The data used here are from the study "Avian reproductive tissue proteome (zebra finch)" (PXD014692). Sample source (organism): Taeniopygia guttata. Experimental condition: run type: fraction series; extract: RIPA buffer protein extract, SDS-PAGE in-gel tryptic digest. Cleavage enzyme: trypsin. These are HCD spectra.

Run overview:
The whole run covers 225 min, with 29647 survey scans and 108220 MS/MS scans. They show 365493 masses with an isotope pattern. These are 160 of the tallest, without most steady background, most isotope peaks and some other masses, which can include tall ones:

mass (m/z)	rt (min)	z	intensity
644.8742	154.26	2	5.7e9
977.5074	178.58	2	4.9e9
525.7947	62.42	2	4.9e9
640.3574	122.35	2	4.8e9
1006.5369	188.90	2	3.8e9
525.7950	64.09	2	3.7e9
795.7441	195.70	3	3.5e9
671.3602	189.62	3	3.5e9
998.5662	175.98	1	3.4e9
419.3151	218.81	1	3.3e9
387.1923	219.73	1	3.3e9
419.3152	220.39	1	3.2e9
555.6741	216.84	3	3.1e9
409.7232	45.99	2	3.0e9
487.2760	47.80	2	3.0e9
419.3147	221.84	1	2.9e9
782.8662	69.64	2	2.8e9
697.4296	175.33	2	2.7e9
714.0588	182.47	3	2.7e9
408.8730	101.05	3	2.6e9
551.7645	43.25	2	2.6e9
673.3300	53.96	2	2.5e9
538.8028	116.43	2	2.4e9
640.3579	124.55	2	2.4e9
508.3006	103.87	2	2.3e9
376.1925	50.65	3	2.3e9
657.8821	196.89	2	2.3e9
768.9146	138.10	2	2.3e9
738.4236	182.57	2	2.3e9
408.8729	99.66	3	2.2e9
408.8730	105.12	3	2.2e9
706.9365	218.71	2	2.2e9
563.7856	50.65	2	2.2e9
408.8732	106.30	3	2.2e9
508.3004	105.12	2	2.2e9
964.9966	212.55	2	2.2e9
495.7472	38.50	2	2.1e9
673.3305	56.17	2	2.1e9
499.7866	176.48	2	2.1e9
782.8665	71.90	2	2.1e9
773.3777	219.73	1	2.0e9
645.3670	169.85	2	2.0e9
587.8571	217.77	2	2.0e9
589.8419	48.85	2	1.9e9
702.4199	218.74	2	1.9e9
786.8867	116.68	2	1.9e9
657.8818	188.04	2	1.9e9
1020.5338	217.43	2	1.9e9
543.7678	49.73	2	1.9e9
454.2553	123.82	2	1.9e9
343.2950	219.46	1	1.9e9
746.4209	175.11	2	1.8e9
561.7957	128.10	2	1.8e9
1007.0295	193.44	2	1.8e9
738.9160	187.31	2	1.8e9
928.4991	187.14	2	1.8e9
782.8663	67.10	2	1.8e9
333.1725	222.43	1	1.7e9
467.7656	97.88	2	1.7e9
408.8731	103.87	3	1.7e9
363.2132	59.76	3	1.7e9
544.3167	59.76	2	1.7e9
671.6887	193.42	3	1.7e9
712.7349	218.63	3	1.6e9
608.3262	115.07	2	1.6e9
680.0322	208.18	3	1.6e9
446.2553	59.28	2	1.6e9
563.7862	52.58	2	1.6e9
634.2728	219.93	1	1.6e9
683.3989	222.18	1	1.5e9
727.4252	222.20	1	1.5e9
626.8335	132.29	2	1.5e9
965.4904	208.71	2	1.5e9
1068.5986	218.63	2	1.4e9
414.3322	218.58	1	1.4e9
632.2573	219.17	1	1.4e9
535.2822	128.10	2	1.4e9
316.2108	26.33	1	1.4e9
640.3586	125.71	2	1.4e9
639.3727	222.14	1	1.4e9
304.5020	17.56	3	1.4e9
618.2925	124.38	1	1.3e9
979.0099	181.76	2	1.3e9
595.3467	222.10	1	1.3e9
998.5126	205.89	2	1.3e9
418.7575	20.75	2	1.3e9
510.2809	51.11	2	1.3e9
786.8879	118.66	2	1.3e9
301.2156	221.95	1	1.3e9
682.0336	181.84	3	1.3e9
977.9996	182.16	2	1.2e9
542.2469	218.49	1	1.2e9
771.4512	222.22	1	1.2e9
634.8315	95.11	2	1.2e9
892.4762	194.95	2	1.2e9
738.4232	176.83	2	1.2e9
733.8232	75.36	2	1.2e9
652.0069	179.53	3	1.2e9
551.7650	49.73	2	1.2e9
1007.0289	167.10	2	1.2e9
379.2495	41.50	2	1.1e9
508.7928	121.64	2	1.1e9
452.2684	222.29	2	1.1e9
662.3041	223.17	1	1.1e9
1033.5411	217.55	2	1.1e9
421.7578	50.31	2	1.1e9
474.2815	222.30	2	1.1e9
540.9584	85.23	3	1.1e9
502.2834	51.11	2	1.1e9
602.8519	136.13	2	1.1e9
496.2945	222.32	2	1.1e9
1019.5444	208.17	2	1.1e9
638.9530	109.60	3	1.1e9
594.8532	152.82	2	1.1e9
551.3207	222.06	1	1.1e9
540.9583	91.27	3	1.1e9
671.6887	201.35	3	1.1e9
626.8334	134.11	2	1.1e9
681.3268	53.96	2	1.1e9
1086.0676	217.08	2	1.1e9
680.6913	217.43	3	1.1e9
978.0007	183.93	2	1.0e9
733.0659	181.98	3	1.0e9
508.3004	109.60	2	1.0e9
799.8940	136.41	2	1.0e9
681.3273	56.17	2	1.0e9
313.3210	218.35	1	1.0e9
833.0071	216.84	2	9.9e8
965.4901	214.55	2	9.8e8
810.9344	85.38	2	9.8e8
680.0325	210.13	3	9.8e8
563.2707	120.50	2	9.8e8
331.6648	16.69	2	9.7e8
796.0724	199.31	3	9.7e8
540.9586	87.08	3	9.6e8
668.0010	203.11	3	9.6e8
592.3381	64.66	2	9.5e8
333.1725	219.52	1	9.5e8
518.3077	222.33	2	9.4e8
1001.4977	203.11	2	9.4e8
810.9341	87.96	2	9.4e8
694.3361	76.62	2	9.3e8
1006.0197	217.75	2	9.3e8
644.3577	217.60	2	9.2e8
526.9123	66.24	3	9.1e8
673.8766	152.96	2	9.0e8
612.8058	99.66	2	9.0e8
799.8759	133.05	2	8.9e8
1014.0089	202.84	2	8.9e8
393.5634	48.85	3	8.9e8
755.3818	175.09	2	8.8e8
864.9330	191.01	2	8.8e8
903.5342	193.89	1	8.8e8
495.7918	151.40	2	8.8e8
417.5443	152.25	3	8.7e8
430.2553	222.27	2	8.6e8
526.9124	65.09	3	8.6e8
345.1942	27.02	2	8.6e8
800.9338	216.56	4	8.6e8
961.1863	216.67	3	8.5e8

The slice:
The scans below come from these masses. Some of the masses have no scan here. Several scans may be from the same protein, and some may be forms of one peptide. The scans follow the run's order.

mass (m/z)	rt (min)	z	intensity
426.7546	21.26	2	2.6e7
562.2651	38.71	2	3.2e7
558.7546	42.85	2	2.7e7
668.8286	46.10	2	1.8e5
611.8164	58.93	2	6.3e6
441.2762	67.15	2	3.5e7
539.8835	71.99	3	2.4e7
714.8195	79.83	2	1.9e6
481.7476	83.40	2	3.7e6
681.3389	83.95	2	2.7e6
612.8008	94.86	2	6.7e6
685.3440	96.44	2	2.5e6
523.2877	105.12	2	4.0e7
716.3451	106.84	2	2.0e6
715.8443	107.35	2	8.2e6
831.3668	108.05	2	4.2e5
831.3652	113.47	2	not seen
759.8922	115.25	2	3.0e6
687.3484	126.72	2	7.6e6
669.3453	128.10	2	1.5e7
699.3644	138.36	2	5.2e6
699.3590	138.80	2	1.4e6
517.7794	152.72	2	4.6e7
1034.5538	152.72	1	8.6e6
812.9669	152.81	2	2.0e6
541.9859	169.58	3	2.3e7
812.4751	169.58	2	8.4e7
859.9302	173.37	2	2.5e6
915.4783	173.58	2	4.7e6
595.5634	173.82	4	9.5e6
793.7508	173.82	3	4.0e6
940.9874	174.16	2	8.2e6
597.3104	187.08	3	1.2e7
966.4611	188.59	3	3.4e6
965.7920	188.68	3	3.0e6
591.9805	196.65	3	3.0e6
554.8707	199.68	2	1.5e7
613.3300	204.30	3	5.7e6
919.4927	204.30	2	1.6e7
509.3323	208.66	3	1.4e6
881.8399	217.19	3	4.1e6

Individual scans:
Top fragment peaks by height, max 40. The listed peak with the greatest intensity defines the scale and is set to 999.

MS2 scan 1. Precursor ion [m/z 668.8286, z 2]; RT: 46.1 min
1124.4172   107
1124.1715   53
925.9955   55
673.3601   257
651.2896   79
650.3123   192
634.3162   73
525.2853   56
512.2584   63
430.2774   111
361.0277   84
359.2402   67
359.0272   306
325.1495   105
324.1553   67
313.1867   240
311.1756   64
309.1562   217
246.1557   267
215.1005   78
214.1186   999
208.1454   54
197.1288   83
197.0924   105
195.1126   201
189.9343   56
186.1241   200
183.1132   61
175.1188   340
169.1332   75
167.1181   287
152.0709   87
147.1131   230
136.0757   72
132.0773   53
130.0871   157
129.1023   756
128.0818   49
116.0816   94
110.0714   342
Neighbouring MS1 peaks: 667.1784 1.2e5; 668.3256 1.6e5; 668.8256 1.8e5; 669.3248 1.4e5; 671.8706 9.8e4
Shortlist: no confident match

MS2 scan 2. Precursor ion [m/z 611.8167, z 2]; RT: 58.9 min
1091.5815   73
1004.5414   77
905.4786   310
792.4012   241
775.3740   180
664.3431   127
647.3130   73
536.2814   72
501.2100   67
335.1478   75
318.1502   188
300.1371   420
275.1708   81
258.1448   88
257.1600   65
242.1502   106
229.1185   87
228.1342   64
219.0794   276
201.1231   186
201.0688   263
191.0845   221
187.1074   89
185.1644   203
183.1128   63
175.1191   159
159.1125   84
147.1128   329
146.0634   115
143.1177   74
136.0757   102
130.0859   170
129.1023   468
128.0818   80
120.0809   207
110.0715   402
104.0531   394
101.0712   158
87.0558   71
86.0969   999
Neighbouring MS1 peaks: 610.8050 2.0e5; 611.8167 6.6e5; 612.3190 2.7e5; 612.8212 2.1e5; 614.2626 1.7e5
Shortlist: {"MSVIQQNFQK": "near certain, 99%"}
Ion assignments:
  86.0969 imm(L/I)
  87.0558 imm(N)
  101.0712 imm(Q)
  104.0531 imm(M)
  120.0809 imm(F)
  129.1023 y1-H2O
  130.0859 y1-NH3
  147.1128 y1
  159.1125 int(SV-CO)
  187.1074 int(SV)
  191.0845 a2
  201.0688 b2-H2O
  219.0794 b2
  242.1502 int(IQ)
  257.1600 y2-H2O
  258.1448 y2-NH3
  275.1708 y2
  300.1371 b3-H2O
  318.1502 b3
  536.2814 y4
  647.3130 y5-NH3
  664.3431 y5
  775.3740 y6-NH3
  792.4012 y6
  905.4786 y7
  1004.5414 y8
  1091.5815 y9

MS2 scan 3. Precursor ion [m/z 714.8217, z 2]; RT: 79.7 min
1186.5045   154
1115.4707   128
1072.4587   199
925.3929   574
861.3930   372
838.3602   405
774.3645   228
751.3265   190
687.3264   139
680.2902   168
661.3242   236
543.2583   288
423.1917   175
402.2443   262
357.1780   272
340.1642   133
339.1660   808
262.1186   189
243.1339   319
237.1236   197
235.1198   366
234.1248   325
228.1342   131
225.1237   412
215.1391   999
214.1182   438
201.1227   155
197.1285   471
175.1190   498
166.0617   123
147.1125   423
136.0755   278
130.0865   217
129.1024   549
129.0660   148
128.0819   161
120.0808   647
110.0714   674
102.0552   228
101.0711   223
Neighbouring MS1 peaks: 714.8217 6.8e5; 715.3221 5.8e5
Shortlist: {"ELNFSSAEQM[Oxidation]EK": "near certain, 99%"}
Ion assignments:
  101.0711 imm(Q)
  102.0552 a1
  120.0808 imm(F)
  129.1024 y1-H2O
  130.0865 y1-NH3
  147.1125 y1
  215.1391 a2
  225.1237 b2-H2O
  228.1342 int(LN)
  234.1248 int(NF-CO)
  243.1339 b2
  262.1186 int(NF)
  339.1660 b3-H2O
  357.1780 b3
  423.1917 y3
  680.2902 y5
  687.3264 y6-CH4SO
  751.3265 y6
  774.3645 y7-CH4SO
  838.3602 y7
  861.3930 y8-CH4SO
  925.3929 y8
  1072.4587 y9
  1186.5045 y10

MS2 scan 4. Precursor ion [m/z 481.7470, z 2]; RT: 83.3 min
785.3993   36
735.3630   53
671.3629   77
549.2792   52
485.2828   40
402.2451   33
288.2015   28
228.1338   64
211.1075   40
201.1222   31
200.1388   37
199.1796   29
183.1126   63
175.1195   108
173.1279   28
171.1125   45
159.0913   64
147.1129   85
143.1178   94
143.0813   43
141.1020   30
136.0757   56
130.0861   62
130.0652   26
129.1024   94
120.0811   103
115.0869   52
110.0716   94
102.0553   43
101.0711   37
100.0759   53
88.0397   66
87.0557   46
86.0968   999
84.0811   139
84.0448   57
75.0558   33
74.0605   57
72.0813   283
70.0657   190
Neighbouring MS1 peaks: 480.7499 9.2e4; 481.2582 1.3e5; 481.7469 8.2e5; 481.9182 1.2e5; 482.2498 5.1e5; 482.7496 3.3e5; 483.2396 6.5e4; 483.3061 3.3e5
Shortlist: {"LNWM[Oxidation]NLR": "very likely, 85%"}
Ion assignments:
  86.0968 imm(L/I)
  87.0557 imm(N)
  159.0913 imm(W)
  175.1195 y1
  200.1388 a2
  211.1075 b2-NH3
  228.1338 b2
  288.2015 y2
  402.2451 y3
  485.2828 y4-CH4SO
  549.2792 y4
  671.3629 y5-CH4SO
  735.3630 y5
  785.3993 y6-CH4SO

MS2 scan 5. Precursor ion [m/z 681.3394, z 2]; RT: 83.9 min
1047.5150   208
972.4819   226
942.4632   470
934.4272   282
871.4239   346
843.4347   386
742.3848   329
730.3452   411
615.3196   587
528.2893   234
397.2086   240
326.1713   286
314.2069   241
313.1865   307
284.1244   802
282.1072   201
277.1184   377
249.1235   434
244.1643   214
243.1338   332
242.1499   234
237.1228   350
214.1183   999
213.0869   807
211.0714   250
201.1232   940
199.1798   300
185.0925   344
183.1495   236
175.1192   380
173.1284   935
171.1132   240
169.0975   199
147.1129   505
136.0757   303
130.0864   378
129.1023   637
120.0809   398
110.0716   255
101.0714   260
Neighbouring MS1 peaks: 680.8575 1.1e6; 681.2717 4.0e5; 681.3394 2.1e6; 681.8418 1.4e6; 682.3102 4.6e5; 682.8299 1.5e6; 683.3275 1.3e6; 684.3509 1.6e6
Shortlist: {"EFLELDSPQQR": "near certain, 99%"}
Ion assignments:
  101.0714 imm(Q)
  120.0809 imm(F)
  175.1192 y1
  249.1235 a2
  277.1184 b2
  528.2893 y4
  615.3196 y5
  730.3452 y6
  843.4347 y7
  972.4819 y8

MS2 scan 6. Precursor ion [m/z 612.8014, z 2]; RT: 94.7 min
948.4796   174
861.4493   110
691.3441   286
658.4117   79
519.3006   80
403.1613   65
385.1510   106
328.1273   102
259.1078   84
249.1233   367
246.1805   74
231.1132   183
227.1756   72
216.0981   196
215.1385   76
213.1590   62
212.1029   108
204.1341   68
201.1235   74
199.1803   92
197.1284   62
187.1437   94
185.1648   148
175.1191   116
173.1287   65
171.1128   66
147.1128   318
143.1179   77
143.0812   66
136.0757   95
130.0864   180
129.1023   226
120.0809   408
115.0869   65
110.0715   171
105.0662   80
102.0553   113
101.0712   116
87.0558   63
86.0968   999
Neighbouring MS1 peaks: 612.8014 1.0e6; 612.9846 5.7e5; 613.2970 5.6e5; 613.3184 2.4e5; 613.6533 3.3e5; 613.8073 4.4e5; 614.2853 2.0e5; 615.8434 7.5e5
Shortlist: {"EFSGLGDC[Carbamidomethyl]LVK": "toss-up, 50%", "EFSGLGDC[Carbamidomethyl]IVK": "toss-up, 50%"}
Mass alone cannot separate the I and L versions.
Ion assignments for the first candidate:
  86.0968 imm(L/I)
  102.0553 a1
  120.0809 imm(F)
  129.1023 y1-H2O
  130.0864 y1-NH3
  143.1179 int(GL-CO)
  147.1128 y1
  171.1128 int(GL)
  185.1648 int(LV-CO)
  213.1590 int(LV)
  246.1805 y2
  249.1233 a2
  259.1078 b2-H2O
  403.1613 b4-H2O
  519.3006 y4
  691.3441 y6
  861.4493 y8
  948.4796 y9

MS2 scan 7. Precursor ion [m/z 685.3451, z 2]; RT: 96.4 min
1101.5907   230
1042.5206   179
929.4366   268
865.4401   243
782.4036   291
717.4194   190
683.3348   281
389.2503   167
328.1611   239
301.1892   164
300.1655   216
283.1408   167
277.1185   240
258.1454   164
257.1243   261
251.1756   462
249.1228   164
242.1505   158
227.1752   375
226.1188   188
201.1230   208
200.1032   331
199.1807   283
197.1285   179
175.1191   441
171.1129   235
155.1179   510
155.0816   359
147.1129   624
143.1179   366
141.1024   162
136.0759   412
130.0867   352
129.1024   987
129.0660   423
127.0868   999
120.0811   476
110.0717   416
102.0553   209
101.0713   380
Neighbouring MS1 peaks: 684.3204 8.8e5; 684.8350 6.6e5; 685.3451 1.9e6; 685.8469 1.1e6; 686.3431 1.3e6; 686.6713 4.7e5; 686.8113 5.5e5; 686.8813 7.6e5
Shortlist: {"GAAGALM[Dioxidation]VYDITR": "very likely, 90%"}
Ion assignments:
  101.0713 a2
  129.0660 b2
  136.0759 imm(Y)
  175.1191 y1
  200.1032 b3
  242.1505 int(GAL)
  257.1243 b4
  300.1655 a5
  328.1611 b5
  389.2503 y3
  929.4366 y7
  1042.5206 y8

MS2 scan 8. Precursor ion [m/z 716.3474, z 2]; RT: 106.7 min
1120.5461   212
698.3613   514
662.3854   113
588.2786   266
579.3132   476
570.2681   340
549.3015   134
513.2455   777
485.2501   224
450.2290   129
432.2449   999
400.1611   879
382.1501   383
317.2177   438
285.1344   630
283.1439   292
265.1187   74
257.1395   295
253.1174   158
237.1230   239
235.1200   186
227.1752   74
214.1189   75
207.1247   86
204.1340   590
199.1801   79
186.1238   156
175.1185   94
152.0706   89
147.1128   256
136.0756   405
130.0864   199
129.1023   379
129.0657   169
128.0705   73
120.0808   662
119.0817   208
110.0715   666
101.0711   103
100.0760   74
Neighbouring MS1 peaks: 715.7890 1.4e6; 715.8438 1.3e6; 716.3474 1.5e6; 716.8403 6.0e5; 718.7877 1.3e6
Shortlist: {"FYDDDLLVSTSR with an M+1 precursor": "very likely, 85%"}
Ion assignments:
  120.0808 imm(F)
  136.0756 imm(Y)
  175.1185 y1
  283.1439 a2
  450.2290 y4
  549.3015 y5
  662.3854 y6
  1120.5461 y10

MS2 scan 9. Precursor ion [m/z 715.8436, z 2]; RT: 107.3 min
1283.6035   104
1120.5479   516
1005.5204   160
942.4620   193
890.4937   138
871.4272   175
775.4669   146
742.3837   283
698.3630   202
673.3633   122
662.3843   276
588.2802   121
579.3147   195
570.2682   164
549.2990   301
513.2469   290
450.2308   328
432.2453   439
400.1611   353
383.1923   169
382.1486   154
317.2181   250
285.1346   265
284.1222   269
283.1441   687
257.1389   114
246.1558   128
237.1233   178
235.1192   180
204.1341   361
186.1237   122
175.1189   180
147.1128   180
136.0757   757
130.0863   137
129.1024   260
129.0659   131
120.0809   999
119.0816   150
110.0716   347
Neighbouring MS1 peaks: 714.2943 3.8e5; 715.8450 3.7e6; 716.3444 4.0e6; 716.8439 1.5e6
Shortlist: {"FYDDDLLVSTSR": "near certain, 99%"}
Ion assignments:
  120.0809 imm(F)
  136.0757 imm(Y)
  175.1189 y1
  283.1441 a2
  450.2308 y4
  549.2990 y5
  662.3843 y6
  775.4669 y7
  890.4937 y8
  1005.5204 y9
  1120.5479 y10
  1283.6035 y11

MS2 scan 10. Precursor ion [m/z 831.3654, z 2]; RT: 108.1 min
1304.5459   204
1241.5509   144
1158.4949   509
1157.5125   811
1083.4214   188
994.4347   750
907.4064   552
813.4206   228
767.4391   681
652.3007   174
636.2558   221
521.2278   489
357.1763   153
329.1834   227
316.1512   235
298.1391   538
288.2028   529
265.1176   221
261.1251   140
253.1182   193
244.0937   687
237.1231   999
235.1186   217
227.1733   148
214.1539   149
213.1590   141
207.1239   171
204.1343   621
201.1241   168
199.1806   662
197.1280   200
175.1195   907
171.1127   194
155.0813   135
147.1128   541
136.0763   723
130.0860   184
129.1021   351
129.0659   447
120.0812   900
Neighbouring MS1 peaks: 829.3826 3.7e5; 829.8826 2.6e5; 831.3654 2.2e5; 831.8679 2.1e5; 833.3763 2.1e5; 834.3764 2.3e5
Shortlist: {"GADIM[Oxidation]YSGTLDC[Carbamidomethyl]WR with an M+1 precursor": "toss-up, 50%", "GADIM[Oxidation]YSGTIDC[Carbamidomethyl]WR with an M+1 precursor": "toss-up, 50%"}
Mass alone cannot separate the I and L versions.
Ion assignments for the first candidate:
  129.0659 b2
  136.0763 imm(Y)
  175.1195 y1
  244.0937 b3
  329.1834 a4
  357.1763 b4
  521.2278 y3
  636.2558 y4
  907.4064 y7
  994.4347 y8
  1157.5125 y9
  1304.5459 y10

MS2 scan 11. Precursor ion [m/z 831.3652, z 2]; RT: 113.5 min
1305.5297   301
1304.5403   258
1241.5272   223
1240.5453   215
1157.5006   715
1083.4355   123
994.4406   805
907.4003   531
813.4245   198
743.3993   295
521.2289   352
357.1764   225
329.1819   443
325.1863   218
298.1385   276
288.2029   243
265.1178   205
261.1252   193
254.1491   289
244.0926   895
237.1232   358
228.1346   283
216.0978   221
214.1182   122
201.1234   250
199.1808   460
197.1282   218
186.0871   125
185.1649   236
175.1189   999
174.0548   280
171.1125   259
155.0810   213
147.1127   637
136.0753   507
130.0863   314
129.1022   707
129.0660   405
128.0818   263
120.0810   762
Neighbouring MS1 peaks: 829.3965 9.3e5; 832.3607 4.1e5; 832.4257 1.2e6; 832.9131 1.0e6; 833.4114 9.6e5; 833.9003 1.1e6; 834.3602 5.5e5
Shortlist: {"GADIM[Oxidation]YSGTLDC[Carbamidomethyl]WR with an M+1 precursor": "toss-up, 50%", "GADIM[Oxidation]YSGTIDC[Carbamidomethyl]WR with an M+1 precursor": "toss-up, 50%"}
Mass alone cannot separate the I and L versions.
Ion assignments for the first candidate:
  129.0660 b2
  136.0753 imm(Y)
  175.1189 y1
  216.0978 a3
  244.0926 b3
  261.1252 int(IM[Oxidation])
  329.1819 a4
  357.1764 b4
  521.2289 y3
  907.4003 y7
  994.4406 y8
  1157.5006 y9
  1240.5453 y10-CH4SO
  1304.5403 y10

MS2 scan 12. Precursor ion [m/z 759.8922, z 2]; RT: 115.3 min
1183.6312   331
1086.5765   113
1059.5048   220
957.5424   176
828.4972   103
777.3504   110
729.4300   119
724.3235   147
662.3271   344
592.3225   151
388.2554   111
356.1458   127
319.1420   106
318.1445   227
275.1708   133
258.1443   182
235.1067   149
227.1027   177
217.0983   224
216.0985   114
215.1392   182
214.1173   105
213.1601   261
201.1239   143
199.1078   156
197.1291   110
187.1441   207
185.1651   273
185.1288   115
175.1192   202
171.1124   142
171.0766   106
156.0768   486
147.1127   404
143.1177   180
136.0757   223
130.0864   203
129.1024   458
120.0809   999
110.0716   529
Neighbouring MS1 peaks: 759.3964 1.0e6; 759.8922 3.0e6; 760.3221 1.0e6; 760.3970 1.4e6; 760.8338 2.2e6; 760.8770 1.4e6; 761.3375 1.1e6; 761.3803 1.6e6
Shortlist: {"FSTPEEVQNVLQK": "near certain, 99%"}
Ion assignments:
  120.0809 imm(F)
  129.1024 y1-H2O
  130.0864 y1-NH3
  147.1127 y1
  171.1124 int(TP-CO)
  185.1651 int(VL-CO)
  199.1078 int(TP)
  213.1601 int(VL)
  214.1173 int(NV)
  217.0983 b2-H2O
  227.1027 int(PE)
  235.1067 b2
  258.1443 y2-NH3
  275.1708 y2
  318.1445 b3-H2O
  356.1458 int(PEE)
  388.2554 y3
  592.3225 y10(2+)
  729.4300 y6
  828.4972 y7
  957.5424 y8
  1086.5765 y9
  1183.6312 y10

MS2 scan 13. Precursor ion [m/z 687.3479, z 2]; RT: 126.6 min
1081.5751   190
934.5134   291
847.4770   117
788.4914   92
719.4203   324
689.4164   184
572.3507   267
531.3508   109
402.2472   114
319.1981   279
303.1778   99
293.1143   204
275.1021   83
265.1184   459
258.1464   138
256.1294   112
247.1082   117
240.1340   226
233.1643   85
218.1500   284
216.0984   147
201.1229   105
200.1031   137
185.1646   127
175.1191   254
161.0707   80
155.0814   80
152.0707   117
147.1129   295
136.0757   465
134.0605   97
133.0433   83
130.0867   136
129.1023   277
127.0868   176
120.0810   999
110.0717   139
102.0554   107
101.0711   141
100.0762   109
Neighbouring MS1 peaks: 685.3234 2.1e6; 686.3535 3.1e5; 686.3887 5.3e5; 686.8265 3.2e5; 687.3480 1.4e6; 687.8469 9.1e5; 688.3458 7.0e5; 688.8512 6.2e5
Shortlist: {"EYFSQFGLVQR": "near certain, 99%"}
Ion assignments:
  101.0711 imm(Q)
  102.0554 a1
  120.0810 imm(F)
  136.0757 imm(Y)
  175.1191 y1
  216.0984 int(SQ)
  265.1184 a2
  275.1021 b2-H2O
  293.1143 b2
  303.1778 y2
  402.2472 y3
  572.3507 y5
  719.4203 y6
  847.4770 y7
  934.5134 y8
  1081.5751 y9

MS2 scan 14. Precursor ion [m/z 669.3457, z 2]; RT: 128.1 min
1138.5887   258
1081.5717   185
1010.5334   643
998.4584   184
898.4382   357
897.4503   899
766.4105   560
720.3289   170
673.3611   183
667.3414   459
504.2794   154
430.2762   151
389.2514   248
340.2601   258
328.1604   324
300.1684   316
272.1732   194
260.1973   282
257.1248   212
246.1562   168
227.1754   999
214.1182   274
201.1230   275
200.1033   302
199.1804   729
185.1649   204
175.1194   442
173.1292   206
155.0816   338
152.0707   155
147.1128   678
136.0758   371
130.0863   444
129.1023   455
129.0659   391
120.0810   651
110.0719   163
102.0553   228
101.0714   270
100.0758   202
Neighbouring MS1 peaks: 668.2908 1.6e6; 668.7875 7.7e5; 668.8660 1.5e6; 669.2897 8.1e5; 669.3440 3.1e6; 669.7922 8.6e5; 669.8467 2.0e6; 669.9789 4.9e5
Compared with scan 7, this peptide measures about 32.00 Da lighter. Shared peaks include that scan's b2, b3, b4, b5, y1 and y3. Shifted by that mass: scan 7's y7 to 897.4503, y8 to 1010.5334.
Shortlist: {"GAAGALMVYDITR": "near certain, 99%"}
Ion assignments:
  101.0714 a2
  129.0659 b2
  136.0758 imm(Y)
  175.1194 y1
  200.1033 b3
  257.1248 b4
  300.1684 a5
  328.1604 b5
  389.2514 y3
  504.2794 y4
  667.3414 y5
  766.4105 y6
  897.4503 y7
  1010.5334 y8
  1081.5717 y9
  1138.5887 y10

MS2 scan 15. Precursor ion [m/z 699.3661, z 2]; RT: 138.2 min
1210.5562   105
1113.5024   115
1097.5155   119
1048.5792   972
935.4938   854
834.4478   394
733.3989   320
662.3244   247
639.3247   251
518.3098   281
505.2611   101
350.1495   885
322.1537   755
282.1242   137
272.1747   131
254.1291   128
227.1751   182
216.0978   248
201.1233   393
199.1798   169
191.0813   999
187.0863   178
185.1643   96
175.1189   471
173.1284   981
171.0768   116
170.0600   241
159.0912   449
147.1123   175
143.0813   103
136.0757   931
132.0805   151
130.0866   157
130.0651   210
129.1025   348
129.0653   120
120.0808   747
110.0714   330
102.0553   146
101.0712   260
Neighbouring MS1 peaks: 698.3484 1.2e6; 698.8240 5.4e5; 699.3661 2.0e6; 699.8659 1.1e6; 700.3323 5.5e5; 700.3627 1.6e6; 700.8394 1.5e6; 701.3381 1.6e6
Shortlist: {"YWLTTSQPVFR": "near certain, 99%"}
Ion assignments:
  101.0712 imm(Q)
  120.0808 imm(F)
  136.0757 imm(Y)
  159.0912 imm(W)
  175.1189 y1
  216.0978 int(SQ)
  322.1537 a2
  350.1495 b2
  518.3098 y4
  733.3989 y6
  834.4478 y7
  935.4938 y8
  1048.5792 y9

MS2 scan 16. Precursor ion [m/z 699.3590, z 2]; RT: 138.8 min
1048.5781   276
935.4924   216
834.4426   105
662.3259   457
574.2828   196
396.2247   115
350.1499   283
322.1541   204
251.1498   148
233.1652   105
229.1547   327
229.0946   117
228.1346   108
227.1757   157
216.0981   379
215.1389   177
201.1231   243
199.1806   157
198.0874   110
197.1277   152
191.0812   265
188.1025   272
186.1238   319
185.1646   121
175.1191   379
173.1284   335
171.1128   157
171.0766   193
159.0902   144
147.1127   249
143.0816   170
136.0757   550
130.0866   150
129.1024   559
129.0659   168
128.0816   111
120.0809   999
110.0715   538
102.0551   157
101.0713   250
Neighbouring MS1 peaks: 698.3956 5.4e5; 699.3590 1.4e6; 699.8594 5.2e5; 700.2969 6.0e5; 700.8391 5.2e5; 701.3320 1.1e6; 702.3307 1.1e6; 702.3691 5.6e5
The same precursor as scan 15. Recurring here: scan 15's b2, y1, y7, y8 and y9.
Shortlist: {"YWLTTSQPVFR": "very likely, 90%"}
Ion assignments:
  101.0713 imm(Q)
  120.0809 imm(F)
  136.0757 imm(Y)
  159.0902 imm(W)
  175.1191 y1
  322.1541 a2
  350.1499 b2
  834.4426 y7
  935.4924 y8
  1048.5781 y9

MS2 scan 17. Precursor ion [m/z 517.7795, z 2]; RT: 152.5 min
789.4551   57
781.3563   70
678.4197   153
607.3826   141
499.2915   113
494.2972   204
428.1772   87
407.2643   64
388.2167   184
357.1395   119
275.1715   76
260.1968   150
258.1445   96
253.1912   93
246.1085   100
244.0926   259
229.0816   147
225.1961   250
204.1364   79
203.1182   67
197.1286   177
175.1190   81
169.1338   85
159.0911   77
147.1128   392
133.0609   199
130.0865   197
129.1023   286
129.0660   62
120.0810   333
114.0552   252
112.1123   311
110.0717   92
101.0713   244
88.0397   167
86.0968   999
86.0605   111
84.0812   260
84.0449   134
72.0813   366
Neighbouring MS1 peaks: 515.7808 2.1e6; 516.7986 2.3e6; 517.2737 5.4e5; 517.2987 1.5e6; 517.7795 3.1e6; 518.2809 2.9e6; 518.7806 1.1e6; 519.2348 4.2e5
Shortlist: {"[Acetyl]-ADQAISFLK": "near certain, 99%"}
Ion assignments:
  84.0449 imm(Q-NH3)
  84.0812 imm(K-NH3)
  86.0605 a1
  86.0968 imm(L/I)
  88.0397 imm(D)
  101.0713 imm(Q)
  114.0552 b1
  120.0810 imm(F)
  129.1023 y1-H2O
  130.0865 y1-NH3
  147.1128 y1
  229.0816 b2
  244.0926 int(DQ)
  260.1968 y2
  357.1395 b3
  407.2643 y3
  428.1772 b4
  494.2972 y4
  607.3826 y5
  678.4197 y6
  789.4551 y7-NH3

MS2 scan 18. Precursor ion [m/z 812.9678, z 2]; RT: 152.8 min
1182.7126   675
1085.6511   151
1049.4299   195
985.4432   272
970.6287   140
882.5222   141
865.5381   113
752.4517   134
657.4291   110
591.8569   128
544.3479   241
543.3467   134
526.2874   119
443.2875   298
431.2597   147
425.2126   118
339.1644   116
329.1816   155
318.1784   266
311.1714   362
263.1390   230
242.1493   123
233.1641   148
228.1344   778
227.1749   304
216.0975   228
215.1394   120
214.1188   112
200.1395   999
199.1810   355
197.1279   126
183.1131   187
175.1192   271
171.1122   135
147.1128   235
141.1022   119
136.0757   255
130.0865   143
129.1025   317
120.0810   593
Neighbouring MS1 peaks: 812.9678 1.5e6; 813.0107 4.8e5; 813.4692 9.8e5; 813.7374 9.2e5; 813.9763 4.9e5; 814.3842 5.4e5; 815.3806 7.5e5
Shortlist: {"NLTNPN[Deamidated]TVIILIGNK": "near certain, 99%"}
Ion assignments:
  129.1025 y1-H2O
  130.0865 y1-NH3
  147.1128 y1
  171.1122 int(IG)
  197.1279 int(LT-H2O)
  199.1810 int(II-CO)
  200.1395 a2
  215.1394 int(LT)
  216.0975 int(TN)
  227.1749 int(II)
  228.1344 b2
  311.1714 b3-H2O
  318.1784 y3
  329.1816 b3
  425.2126 b4-H2O
  431.2597 y4
  526.2874 int(PN[Deamidated]TVI)
  544.3479 y5
  591.8569 y11(2+)
  657.4291 y6
  970.6287 y9
  1085.6511 y10
  1182.7126 y11

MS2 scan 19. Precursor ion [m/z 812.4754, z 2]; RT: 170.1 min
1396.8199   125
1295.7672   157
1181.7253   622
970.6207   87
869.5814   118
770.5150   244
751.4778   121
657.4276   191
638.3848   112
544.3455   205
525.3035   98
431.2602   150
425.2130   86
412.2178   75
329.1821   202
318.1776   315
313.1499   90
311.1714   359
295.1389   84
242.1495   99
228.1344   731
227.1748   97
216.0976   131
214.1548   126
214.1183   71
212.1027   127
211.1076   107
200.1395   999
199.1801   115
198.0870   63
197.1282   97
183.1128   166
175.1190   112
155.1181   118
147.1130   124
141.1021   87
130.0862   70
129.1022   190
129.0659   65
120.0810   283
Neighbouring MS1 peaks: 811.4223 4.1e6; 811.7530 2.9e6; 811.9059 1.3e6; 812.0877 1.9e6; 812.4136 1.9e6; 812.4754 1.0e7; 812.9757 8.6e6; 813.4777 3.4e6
Relative to scan 18, this peptide measures about 0.98 Da lighter. The peaks in common include that scan's b2, b3, y1, y3, y4, y5, y6 and y9. Shifted by that mass: that scan's y11 to 1181.7253.
Shortlist: {"NLTNPNTVIILIGNK": "near certain, 99%"}
Ion assignments:
  129.1022 y1-H2O
  130.0862 y1-NH3
  147.1130 y1
  198.0870 int(TN-H2O)
  199.1801 int(II-CO)
  200.1395 a2
  211.1076 b2-NH3
  212.1027 int(NP)
  216.0976 int(TN)
  227.1748 int(II)
  228.1344 b2
  295.1389 int(TNP-H2O)
  311.1714 b3-H2O
  313.1499 int(TNP)
  318.1776 y3
  329.1821 b3
  412.2178 int(PNTV)
  425.2130 b4-H2O
  431.2602 y4
  525.3035 int(PNTVI)
  544.3455 y5
  638.3848 int(PNTVII)
  657.4276 y6
  770.5150 y7
  869.5814 y8
  970.6207 y9
  1181.7253 y11
  1295.7672 y12
  1396.8199 y13

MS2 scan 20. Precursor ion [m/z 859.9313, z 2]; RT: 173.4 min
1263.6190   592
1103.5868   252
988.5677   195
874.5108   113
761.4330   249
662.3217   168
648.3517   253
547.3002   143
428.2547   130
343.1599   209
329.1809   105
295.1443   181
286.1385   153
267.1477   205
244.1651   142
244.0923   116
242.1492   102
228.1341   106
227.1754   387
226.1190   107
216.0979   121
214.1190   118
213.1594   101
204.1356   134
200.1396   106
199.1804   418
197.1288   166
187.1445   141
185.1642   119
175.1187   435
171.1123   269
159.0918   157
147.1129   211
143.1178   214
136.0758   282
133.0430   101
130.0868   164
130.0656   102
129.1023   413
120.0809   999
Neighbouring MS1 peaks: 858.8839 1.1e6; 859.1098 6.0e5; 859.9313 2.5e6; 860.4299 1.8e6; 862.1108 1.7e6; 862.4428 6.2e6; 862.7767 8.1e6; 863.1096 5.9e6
Shortlist: {"VAN[Deamidated]GIC[Carbamidomethyl]DNLLTC[Carbamidomethyl]VIR": "near certain, 99%"}
Ion assignments:
  133.0430 imm(C(cam))
  143.1178 a2
  171.1123 b2
  175.1187 y1
  244.0923 int(AN[Deamidated]G)
  286.1385 b3
  343.1599 b4
  547.3002 y4
  648.3517 y5
  761.4330 y6
  874.5108 y7
  988.5677 y8
  1103.5868 y9
  1263.6190 y10

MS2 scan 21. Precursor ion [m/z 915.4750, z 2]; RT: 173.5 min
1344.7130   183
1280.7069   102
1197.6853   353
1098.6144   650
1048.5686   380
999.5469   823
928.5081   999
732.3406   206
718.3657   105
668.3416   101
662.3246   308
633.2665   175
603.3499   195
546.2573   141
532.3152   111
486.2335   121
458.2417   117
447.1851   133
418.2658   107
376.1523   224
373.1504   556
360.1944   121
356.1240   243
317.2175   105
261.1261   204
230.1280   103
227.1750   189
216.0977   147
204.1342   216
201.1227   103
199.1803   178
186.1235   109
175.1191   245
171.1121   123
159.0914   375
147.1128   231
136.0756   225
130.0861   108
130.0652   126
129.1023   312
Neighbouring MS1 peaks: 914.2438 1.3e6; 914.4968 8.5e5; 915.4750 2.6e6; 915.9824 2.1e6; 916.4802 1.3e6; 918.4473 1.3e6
Shortlist: {"WADLM[Oxidation]VVAPLDANTLGK": "near certain, 99%"}
Ion assignments:
  129.1023 y1-H2O
  130.0861 y1-NH3
  147.1128 y1
  159.0914 imm(W)
  171.1121 int(VA)
  186.1235 y2-H2O
  204.1342 y2
  216.0977 int(NT)
  230.1280 a2
  261.1261 int(LM[Oxidation])
  317.2175 y3
  360.1944 int(LM[Oxidation]V)
  373.1504 b3
  376.1523 int(DLM[Oxidation])
  418.2658 y4
  458.2417 a4
  486.2335 b4
  532.3152 y5
  603.3499 y6
  633.2665 b5
  668.3416 b6-CH4SO
  718.3657 y7
  732.3406 b6
  928.5081 y9
  999.5469 y10
  1098.6144 y11
  1197.6853 y12
  1344.7130 y13

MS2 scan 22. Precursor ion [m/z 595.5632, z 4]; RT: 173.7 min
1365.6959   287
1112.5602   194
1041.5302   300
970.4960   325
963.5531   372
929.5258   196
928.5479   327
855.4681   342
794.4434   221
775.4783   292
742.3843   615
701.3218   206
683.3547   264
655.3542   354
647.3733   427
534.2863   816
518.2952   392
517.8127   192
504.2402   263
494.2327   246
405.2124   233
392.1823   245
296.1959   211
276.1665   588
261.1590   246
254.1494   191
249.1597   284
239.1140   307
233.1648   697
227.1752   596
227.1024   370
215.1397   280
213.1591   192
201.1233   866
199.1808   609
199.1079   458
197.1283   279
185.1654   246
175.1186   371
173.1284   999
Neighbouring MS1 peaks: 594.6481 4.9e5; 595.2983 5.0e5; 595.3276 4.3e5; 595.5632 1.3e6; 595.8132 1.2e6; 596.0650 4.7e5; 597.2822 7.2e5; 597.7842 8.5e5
Shortlist: {"LSLYDIAHTPGVAADLSHIETR": "near certain, 99%"}
Ion assignments:
  173.1284 a2
  175.1186 y1
  199.1079 int(TP)
  201.1233 b2
  239.1140 int(HT)
  254.1494 int(PGV)
  276.1665 y2
  296.1959 b3-H2O
  392.1823 int(LYD)
  405.2124 y3
  518.2952 y4
  655.3542 y5
  683.3547 y13(2+)
  742.3843 y6
  855.4681 y7
  970.4960 y8
  1041.5302 y9
  1112.5602 y10
  1365.6959 y13

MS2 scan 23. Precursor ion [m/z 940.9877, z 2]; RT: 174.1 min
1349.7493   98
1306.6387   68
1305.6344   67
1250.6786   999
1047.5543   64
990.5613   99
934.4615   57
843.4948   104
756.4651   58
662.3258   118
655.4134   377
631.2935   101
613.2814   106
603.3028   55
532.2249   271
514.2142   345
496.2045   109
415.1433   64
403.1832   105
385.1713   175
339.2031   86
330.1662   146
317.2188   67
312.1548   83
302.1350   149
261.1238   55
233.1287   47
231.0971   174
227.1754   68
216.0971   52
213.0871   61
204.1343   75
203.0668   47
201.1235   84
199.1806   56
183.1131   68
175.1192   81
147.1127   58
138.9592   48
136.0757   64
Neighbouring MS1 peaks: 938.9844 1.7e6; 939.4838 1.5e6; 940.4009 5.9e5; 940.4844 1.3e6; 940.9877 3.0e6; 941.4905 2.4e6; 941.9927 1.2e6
Shortlist: {"SDVTEVPYFSTPLQLGK": "near certain, 99%"}
Ion assignments:
  136.0757 imm(Y)
  147.1127 y1
  183.1131 int(VT-H2O)
  201.1235 int(VT)
  203.0668 b2
  204.1343 y2
  213.0871 int(TE-H2O)
  231.0971 int(TE)
  233.1287 int(PY-CO)
  261.1238 int(PY)
  302.1350 b3
  312.1548 int(VTE-H2O)
  317.2188 y3
  330.1662 int(VTE)
  339.2031 int(PLQ)
  385.1713 b4-H2O
  403.1832 b4
  514.2142 b5-H2O
  532.2249 b5
  603.3028 a6
  613.2814 b6-H2O
  631.2935 b6
  655.4134 y6
  756.4651 y7
  843.4948 y8
  990.5613 y9
  1250.6786 y11
  1349.7493 y12

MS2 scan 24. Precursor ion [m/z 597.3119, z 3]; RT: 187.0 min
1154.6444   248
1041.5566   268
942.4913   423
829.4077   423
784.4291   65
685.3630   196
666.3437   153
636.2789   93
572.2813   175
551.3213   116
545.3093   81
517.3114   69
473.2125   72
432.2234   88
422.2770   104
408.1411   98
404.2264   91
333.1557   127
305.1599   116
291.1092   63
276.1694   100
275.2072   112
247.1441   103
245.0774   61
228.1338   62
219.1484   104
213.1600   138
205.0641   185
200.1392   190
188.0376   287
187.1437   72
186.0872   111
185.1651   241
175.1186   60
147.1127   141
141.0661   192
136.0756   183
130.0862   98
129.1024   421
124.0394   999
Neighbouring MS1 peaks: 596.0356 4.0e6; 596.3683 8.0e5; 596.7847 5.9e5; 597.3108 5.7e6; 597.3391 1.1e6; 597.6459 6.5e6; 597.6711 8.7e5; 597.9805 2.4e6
Shortlist: {"GM[Oxidation]GGAFVLVLYDEFKK": "near certain, 99%"}
Ion assignments:
  129.1024 y1-H2O
  130.0862 y1-NH3
  136.0756 imm(Y)
  141.0661 b2-CH4SO
  147.1127 y1
  186.0872 int(GGA)
  205.0641 b2
  275.2072 y2
  333.1557 int(GGAF)
  408.1411 int(YDE)
  422.2770 y3
  473.2125 b6-CH4SO
  551.3213 y4
  572.2813 b7-CH4SO
  636.2789 b7
  666.3437 y5
  685.3630 b8-CH4SO
  784.4291 y14-H2O(2+)
  829.4077 y6
  942.4913 y7
  1041.5566 y8
  1154.6444 y9

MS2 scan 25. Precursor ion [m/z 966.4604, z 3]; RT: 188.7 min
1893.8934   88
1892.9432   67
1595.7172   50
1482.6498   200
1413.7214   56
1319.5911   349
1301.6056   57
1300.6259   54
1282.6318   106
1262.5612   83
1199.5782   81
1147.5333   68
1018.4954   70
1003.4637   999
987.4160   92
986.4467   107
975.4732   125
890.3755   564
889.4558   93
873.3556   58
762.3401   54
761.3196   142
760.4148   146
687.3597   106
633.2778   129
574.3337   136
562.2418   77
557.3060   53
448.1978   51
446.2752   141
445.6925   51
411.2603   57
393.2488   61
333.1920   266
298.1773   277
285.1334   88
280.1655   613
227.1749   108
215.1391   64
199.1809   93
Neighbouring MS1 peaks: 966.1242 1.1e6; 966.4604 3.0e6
Shortlist: {"HFYNAQEIPVTLYGDEEEWQLWK with an M+2 precursor": "near certain, 99%"}
Ion assignments:
  215.1391 int(TL)
  280.1655 int(PVT-H2O)
  285.1334 b2
  298.1773 int(PVT)
  333.1920 y2
  411.2603 int(IPVT)
  445.6925 b7(2+)
  446.2752 y3
  448.1978 b3
  557.3060 y4-NH3
  562.2418 b4
  574.3337 y4
  633.2778 b5
  760.4148 y5
  873.3556 b7-NH3
  889.4558 y6
  890.3755 b7
  975.4732 a8
  986.4467 b8-NH3
  1003.4637 b8
  1018.4954 y7
  1147.5333 y8
  1199.5782 b10
  1262.5612 y9
  1282.6318 b11-H2O
  1300.6259 b11
  1319.5911 y10
  1413.7214 b12
  1482.6498 y11
  1595.7172 y12

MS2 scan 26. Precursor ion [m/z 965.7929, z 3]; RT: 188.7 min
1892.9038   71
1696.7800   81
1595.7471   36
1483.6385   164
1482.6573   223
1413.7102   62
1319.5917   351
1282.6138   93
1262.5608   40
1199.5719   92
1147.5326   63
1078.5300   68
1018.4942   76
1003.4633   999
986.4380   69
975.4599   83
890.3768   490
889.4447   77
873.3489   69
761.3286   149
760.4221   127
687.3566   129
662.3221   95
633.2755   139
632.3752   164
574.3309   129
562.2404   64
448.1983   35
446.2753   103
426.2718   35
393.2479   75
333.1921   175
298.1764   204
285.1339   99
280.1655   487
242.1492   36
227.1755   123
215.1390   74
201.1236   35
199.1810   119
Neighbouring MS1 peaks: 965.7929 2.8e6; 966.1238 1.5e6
Shortlist: {"HFYNAQEIPVTLYGDEEEWQLWK": "near certain, 99%"}
Ion assignments:
  201.1236 int(VT)
  215.1390 int(TL)
  242.1492 int(QL)
  280.1655 int(PVT-H2O)
  285.1339 b2
  298.1764 int(PVT)
  333.1921 y2
  446.2753 y3
  448.1983 b3
  562.2404 b4
  574.3309 y4
  633.2755 b5
  760.4221 y5
  761.3286 b6
  873.3489 b7-NH3
  889.4447 y6
  890.3768 b7
  975.4599 a8
  986.4380 b8-NH3
  1003.4633 b8
  1018.4942 y7
  1147.5326 y8
  1199.5719 b10
  1262.5608 y9
  1282.6138 b11-H2O
  1319.5917 y10
  1413.7102 b12
  1482.6573 y11
  1595.7471 y12
  1696.7800 y13
  1892.9038 y15

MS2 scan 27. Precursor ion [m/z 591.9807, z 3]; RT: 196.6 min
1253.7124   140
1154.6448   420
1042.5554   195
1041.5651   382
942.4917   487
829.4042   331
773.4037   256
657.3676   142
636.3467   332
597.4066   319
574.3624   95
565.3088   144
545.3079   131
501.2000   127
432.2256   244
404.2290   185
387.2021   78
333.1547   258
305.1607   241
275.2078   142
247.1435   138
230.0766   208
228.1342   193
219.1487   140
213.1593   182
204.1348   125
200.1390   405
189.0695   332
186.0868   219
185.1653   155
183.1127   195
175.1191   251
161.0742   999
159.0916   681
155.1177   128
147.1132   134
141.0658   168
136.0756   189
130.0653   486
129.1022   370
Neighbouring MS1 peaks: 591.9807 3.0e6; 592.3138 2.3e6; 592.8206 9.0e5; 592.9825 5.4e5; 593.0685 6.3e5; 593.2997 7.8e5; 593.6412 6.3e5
Relative to scan 24, the neutral mass is about 15.99 Da lighter. Recurring here: scan 24's y1, y2, y6, y7, y8 and y9. Shifted by that mass: scan 24's b2 to 189.0695.
Shortlist: {"GMGGAFVLVLYDEFKK": "near certain, 99%"}
Ion assignments:
  129.1022 y1-H2O
  136.0756 imm(Y)
  147.1132 y1
  161.0742 a2
  186.0868 int(GGA)
  189.0695 b2
  275.2078 y2
  333.1547 int(GGAF)
  829.4042 y6
  942.4917 y7
  1041.5651 y8
  1154.6448 y9
  1253.7124 y10

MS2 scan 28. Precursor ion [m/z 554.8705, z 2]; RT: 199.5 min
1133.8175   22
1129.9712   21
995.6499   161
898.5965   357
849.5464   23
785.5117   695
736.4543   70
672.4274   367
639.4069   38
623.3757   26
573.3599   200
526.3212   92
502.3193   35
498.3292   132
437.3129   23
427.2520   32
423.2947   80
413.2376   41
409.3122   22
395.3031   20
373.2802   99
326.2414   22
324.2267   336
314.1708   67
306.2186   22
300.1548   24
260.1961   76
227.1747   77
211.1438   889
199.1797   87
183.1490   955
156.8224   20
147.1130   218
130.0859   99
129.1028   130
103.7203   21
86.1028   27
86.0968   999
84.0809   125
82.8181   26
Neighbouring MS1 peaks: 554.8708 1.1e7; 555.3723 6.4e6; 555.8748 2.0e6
Shortlist: {"LPLLVAELLK": "near certain, 99%"}
Ion assignments:
  84.0809 imm(K-NH3)
  86.0968 imm(L/I)
  129.1028 y1-H2O
  130.0859 y1-NH3
  147.1130 y1
  183.1490 a2
  199.1797 int(LL-CO)
  211.1438 b2
  227.1747 int(LL)
  260.1961 y2
  300.1548 int(VAE)
  306.2186 b3-H2O
  314.1708 int(AEL)
  324.2267 b3
  326.2414 int(LLV)
  373.2802 y3
  413.2376 int(LVAE)
  423.2947 int(PLLV)
  427.2520 int(AELL)
  437.3129 b4
  498.3292 y9(2+)
  502.3193 y4
  573.3599 y5
  623.3757 int(PLLVAE)
  672.4274 y6
  736.4543 b7
  785.5117 y7
  849.5464 b8
  898.5965 y8
  995.6499 y9

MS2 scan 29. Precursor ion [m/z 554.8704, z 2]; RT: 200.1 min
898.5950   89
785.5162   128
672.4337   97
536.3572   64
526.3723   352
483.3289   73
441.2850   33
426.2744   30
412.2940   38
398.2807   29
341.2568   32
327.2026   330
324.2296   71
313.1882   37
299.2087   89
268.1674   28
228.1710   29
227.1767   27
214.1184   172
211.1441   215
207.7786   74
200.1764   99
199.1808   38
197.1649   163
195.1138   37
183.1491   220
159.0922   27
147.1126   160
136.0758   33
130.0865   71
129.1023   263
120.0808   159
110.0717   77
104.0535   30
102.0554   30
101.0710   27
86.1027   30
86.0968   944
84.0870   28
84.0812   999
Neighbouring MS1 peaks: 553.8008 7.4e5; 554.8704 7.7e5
Same precursor as scan 28. The peaks in common include that scan's b2, b3, y1, y6, y7 and y8.
Shortlist: {"LPLLVAELLK": "very likely, 90%"}
Ion assignments:
  84.0812 imm(K-NH3)
  86.0968 imm(L/I)
  102.0554 imm(E)
  129.1023 y1-H2O
  130.0865 y1-NH3
  147.1126 y1
  183.1491 a2
  211.1441 b2
  324.2296 b3
  441.2850 y8-NH3(2+)
  672.4337 y6
  785.5162 y7
  898.5950 y8

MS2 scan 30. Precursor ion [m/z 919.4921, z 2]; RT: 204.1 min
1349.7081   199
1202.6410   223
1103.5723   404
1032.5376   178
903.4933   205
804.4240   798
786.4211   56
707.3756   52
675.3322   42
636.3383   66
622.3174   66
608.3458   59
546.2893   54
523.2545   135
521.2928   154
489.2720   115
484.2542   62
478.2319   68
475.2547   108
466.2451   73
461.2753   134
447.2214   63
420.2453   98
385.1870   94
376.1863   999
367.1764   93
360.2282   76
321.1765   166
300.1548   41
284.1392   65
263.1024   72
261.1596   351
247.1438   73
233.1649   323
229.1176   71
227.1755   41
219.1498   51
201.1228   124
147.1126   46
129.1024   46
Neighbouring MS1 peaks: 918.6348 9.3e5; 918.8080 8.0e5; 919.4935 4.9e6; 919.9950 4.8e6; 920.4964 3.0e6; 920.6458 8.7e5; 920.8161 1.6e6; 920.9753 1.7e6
Shortlist: {"LFDIFVAEVPWTVSSK": "near certain, 99%"}
Ion assignments:
  129.1024 y1-H2O
  147.1126 y1
  201.1228 int(TV)
  219.1498 int(FV-CO)
  229.1176 int(DI)
  233.1649 a2
  247.1438 int(FV)
  261.1596 b2
  263.1024 int(FD)
  284.1392 int(PW)
  300.1548 int(VAE)
  321.1765 y3
  360.2282 int(IFV)
  367.1764 int(PWT-H2O)
  376.1863 b3
  385.1870 int(PWT)
  420.2453 y4
  447.2214 int(FVAE)
  461.2753 a4
  475.2547 int(DIFV)
  484.2542 int(VPWT)
  489.2720 b4
  521.2928 y5
  523.2545 int(FDIF)
  608.3458 a5
  636.3383 b5
  707.3756 y6
  786.4211 y7-H2O
  804.4240 y7
  903.4933 y8
  1032.5376 y9
  1103.5723 y10
  1202.6410 y11
  1349.7081 y12

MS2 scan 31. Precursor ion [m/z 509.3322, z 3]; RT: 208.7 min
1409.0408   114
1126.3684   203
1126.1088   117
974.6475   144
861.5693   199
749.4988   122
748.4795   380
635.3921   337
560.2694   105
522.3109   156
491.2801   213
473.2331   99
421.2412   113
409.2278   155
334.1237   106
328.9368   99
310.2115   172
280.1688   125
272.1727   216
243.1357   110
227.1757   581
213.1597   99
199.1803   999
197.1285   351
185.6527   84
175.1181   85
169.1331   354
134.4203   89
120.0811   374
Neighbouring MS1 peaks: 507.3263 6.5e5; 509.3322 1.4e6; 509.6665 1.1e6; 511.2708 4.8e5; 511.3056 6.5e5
Shortlist: {"ILEPVLLLLLHPR": "near certain, 99%"}
Ion assignments:
  169.1331 int(PV-CO)
  175.1181 y1
  197.1285 int(PV)
  199.1803 a2
  213.1597 int(VL)
  227.1757 b2
  272.1727 y2
  310.2115 int(PVL)
  409.2278 y3
  522.3109 y4
  635.3921 y5
  748.4795 y6
  861.5693 y7
  974.6475 y8

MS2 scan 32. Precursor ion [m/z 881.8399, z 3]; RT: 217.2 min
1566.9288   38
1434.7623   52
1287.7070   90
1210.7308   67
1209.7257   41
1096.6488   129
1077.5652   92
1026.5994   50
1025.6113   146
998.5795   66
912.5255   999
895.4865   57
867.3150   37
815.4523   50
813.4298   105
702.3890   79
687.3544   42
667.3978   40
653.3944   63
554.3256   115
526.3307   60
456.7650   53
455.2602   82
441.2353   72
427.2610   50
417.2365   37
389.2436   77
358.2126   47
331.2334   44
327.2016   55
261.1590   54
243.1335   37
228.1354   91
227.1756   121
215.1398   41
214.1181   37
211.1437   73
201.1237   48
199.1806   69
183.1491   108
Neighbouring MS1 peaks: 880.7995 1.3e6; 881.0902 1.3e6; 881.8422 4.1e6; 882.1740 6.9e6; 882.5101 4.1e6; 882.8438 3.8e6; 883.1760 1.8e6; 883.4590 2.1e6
Shortlist: {"GGLVGAVVGGFYPIFLAIPLNASLAAR": "very likely, 90%"}
Ion assignments:
  183.1491 int(PI-CO)
  201.1237 int(SL)
  211.1437 int(PI)
  214.1181 int(VGG)
  228.1354 b3
  261.1590 int(IF)
  327.2016 b4
  358.2126 int(PIF)
  455.2602 b6
  456.7650 y9(2+)
  526.3307 a7
  554.3256 b7
  653.3944 b8
  702.3890 y7
  895.4865 y9-NH3
  912.5255 y9
  1025.6113 y10
  1077.5652 b12
  1096.6488 y11
  1209.7257 y12
  1287.7070 b14
  1434.7623 b15
  1566.9288 y15

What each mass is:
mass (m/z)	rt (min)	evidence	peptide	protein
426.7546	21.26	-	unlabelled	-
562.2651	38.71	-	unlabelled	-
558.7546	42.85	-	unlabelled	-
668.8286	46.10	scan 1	unlabelled	-
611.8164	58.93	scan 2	MSVIQQNFQK	ATP6V1G1
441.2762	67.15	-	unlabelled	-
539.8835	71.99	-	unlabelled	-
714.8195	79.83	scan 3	ELNFSSAEQM[Oxidation]EK	PDE6D
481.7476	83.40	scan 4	LNWM[Oxidation]NLR	PDE6D
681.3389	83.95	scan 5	EFLELDSPQQR	Transmembrane protein 126A (H0ZRV3)
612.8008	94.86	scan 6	EFSGLGDC[Carbamidomethyl]LVK (I or L uncertain)	ADP/ATP translocase (B5FYE4)
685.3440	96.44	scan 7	GAAGALM[Dioxidation]VYDITR	RAB14
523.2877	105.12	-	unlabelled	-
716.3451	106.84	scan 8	FYDDDLLVSTSR with an M+1 precursor	PDE6D
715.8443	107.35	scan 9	FYDDDLLVSTSR	PDE6D
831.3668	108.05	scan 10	GADIM[Oxidation]YSGTLDC[Carbamidomethyl]WR with an M+1 precursor (I or L uncertain)	ADP/ATP translocase (B5FYE4)
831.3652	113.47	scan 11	GADIM[Oxidation]YSGTLDC[Carbamidomethyl]WR with an M+1 precursor (I or L uncertain)	ADP/ATP translocase (B5FYE4)
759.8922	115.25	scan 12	FSTPEEVQNVLQK	SRA stem-loop interacting RNA binding protein (H0ZQ18)
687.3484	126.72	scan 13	EYFSQFGLVQR	SRA stem-loop interacting RNA binding protein (H0ZQ18)
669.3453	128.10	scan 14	GAAGALMVYDITR	RAB14
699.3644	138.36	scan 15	YWLTTSQPVFR	Transmembrane protein 126A (H0ZRV3)
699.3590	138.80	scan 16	YWLTTSQPVFR	Transmembrane protein 126A (H0ZRV3)
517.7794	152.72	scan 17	[Acetyl]-ADQAISFLK	ADP/ATP translocase (B5FYE4)
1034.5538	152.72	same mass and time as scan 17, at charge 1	[Acetyl]-ADQAISFLK	ADP/ATP translocase (B5FYE4)
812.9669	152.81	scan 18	NLTNPN[Deamidated]TVIILIGNK	RAB14
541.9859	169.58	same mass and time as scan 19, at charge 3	NLTNPNTVIILIGNK	RAB14
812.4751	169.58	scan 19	NLTNPNTVIILIGNK	RAB14
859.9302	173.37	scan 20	VAN[Deamidated]GIC[Carbamidomethyl]DNLLTC[Carbamidomethyl]VIR	PPCDC
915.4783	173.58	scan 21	WADLM[Oxidation]VVAPLDANTLGK	PPCDC
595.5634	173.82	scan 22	LSLYDIAHTPGVAADLSHIETR	Malate dehydrogenase (B5G3E2)
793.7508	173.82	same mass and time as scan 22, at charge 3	LSLYDIAHTPGVAADLSHIETR	Malate dehydrogenase (B5G3E2)
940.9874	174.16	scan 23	SDVTEVPYFSTPLQLGK	Malate dehydrogenase (B5G3E2)
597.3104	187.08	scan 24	GM[Oxidation]GGAFVLVLYDEFKK	ADP/ATP translocase (B5FYE4)
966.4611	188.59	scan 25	HFYNAQEIPVTLYGDEEEWQLWK with an M+2 precursor	PPCDC
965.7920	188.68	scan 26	HFYNAQEIPVTLYGDEEEWQLWK	PPCDC
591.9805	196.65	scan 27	GMGGAFVLVLYDEFKK	ADP/ATP translocase (B5FYE4)
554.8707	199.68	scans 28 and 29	LPLLVAELLK	PPCDC
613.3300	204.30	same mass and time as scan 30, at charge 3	LFDIFVAEVPWTVSSK	SRA stem-loop interacting RNA binding protein (H0ZQ18)
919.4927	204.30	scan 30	LFDIFVAEVPWTVSSK	SRA stem-loop interacting RNA binding protein (H0ZQ18)
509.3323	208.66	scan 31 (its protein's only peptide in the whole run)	ILEPVLLLLLHPR	DOP1B (rests on one peptide)
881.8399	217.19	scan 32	GGLVGAVVGGFYPIFLAIPLNASLAAR	Transmembrane protein 126A (H0ZRV3)

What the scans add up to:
- Scans 3, 4, 8 and 9: 3 peptides of Retinal rod rhodopsin-sensitive cGMP 3',5'-cyclic phosphodiesterase subunit delta (PDE6D, H0ZHQ2). These scans cover residues 17-23, 62-73 and 133-144 of its 150 residues.
- Scans 5, 15, 16 and 32: 3 peptides of Transmembrane protein 126A (LOC100222067, H0ZRV3). These scans cover residues 5-15, 116-142 and 157-167 of its 209 residues.
- Scans 6, 10, 11, 17, 24 and 27: 4 peptides of ADP/ATP translocase (B5FYE4). These scans cover residues 2-10, 153-163, 246-259 and 281-296 of its 298 residues.
- Scans 7, 14, 18 and 19: 2 peptides of Ras-related protein Rab-14 (RAB14, A0A674HLA8). These scans cover residues 136-148 and 164-178 of its 268 residues.
- Scans 12, 13 and 30: 3 peptides of SRA stem-loop interacting RNA binding protein (H0ZQ18). These scans cover residues 17-32, 36-46 and 66-78 of its 106 residues.
- Scans 20, 21, 25, 26, 28 and 29: 4 peptides of Phosphopantothenoylcysteine decarboxylase (PPCDC, A0A674GNC3). These scans cover residues 200-209, 225-247 and 261-292 of its 372 residues.
- Scans 22 and 23: 2 peptides of Malate dehydrogenase (B5G3E2). These scans cover residues 53-74 and 280-296 of its 338 residues.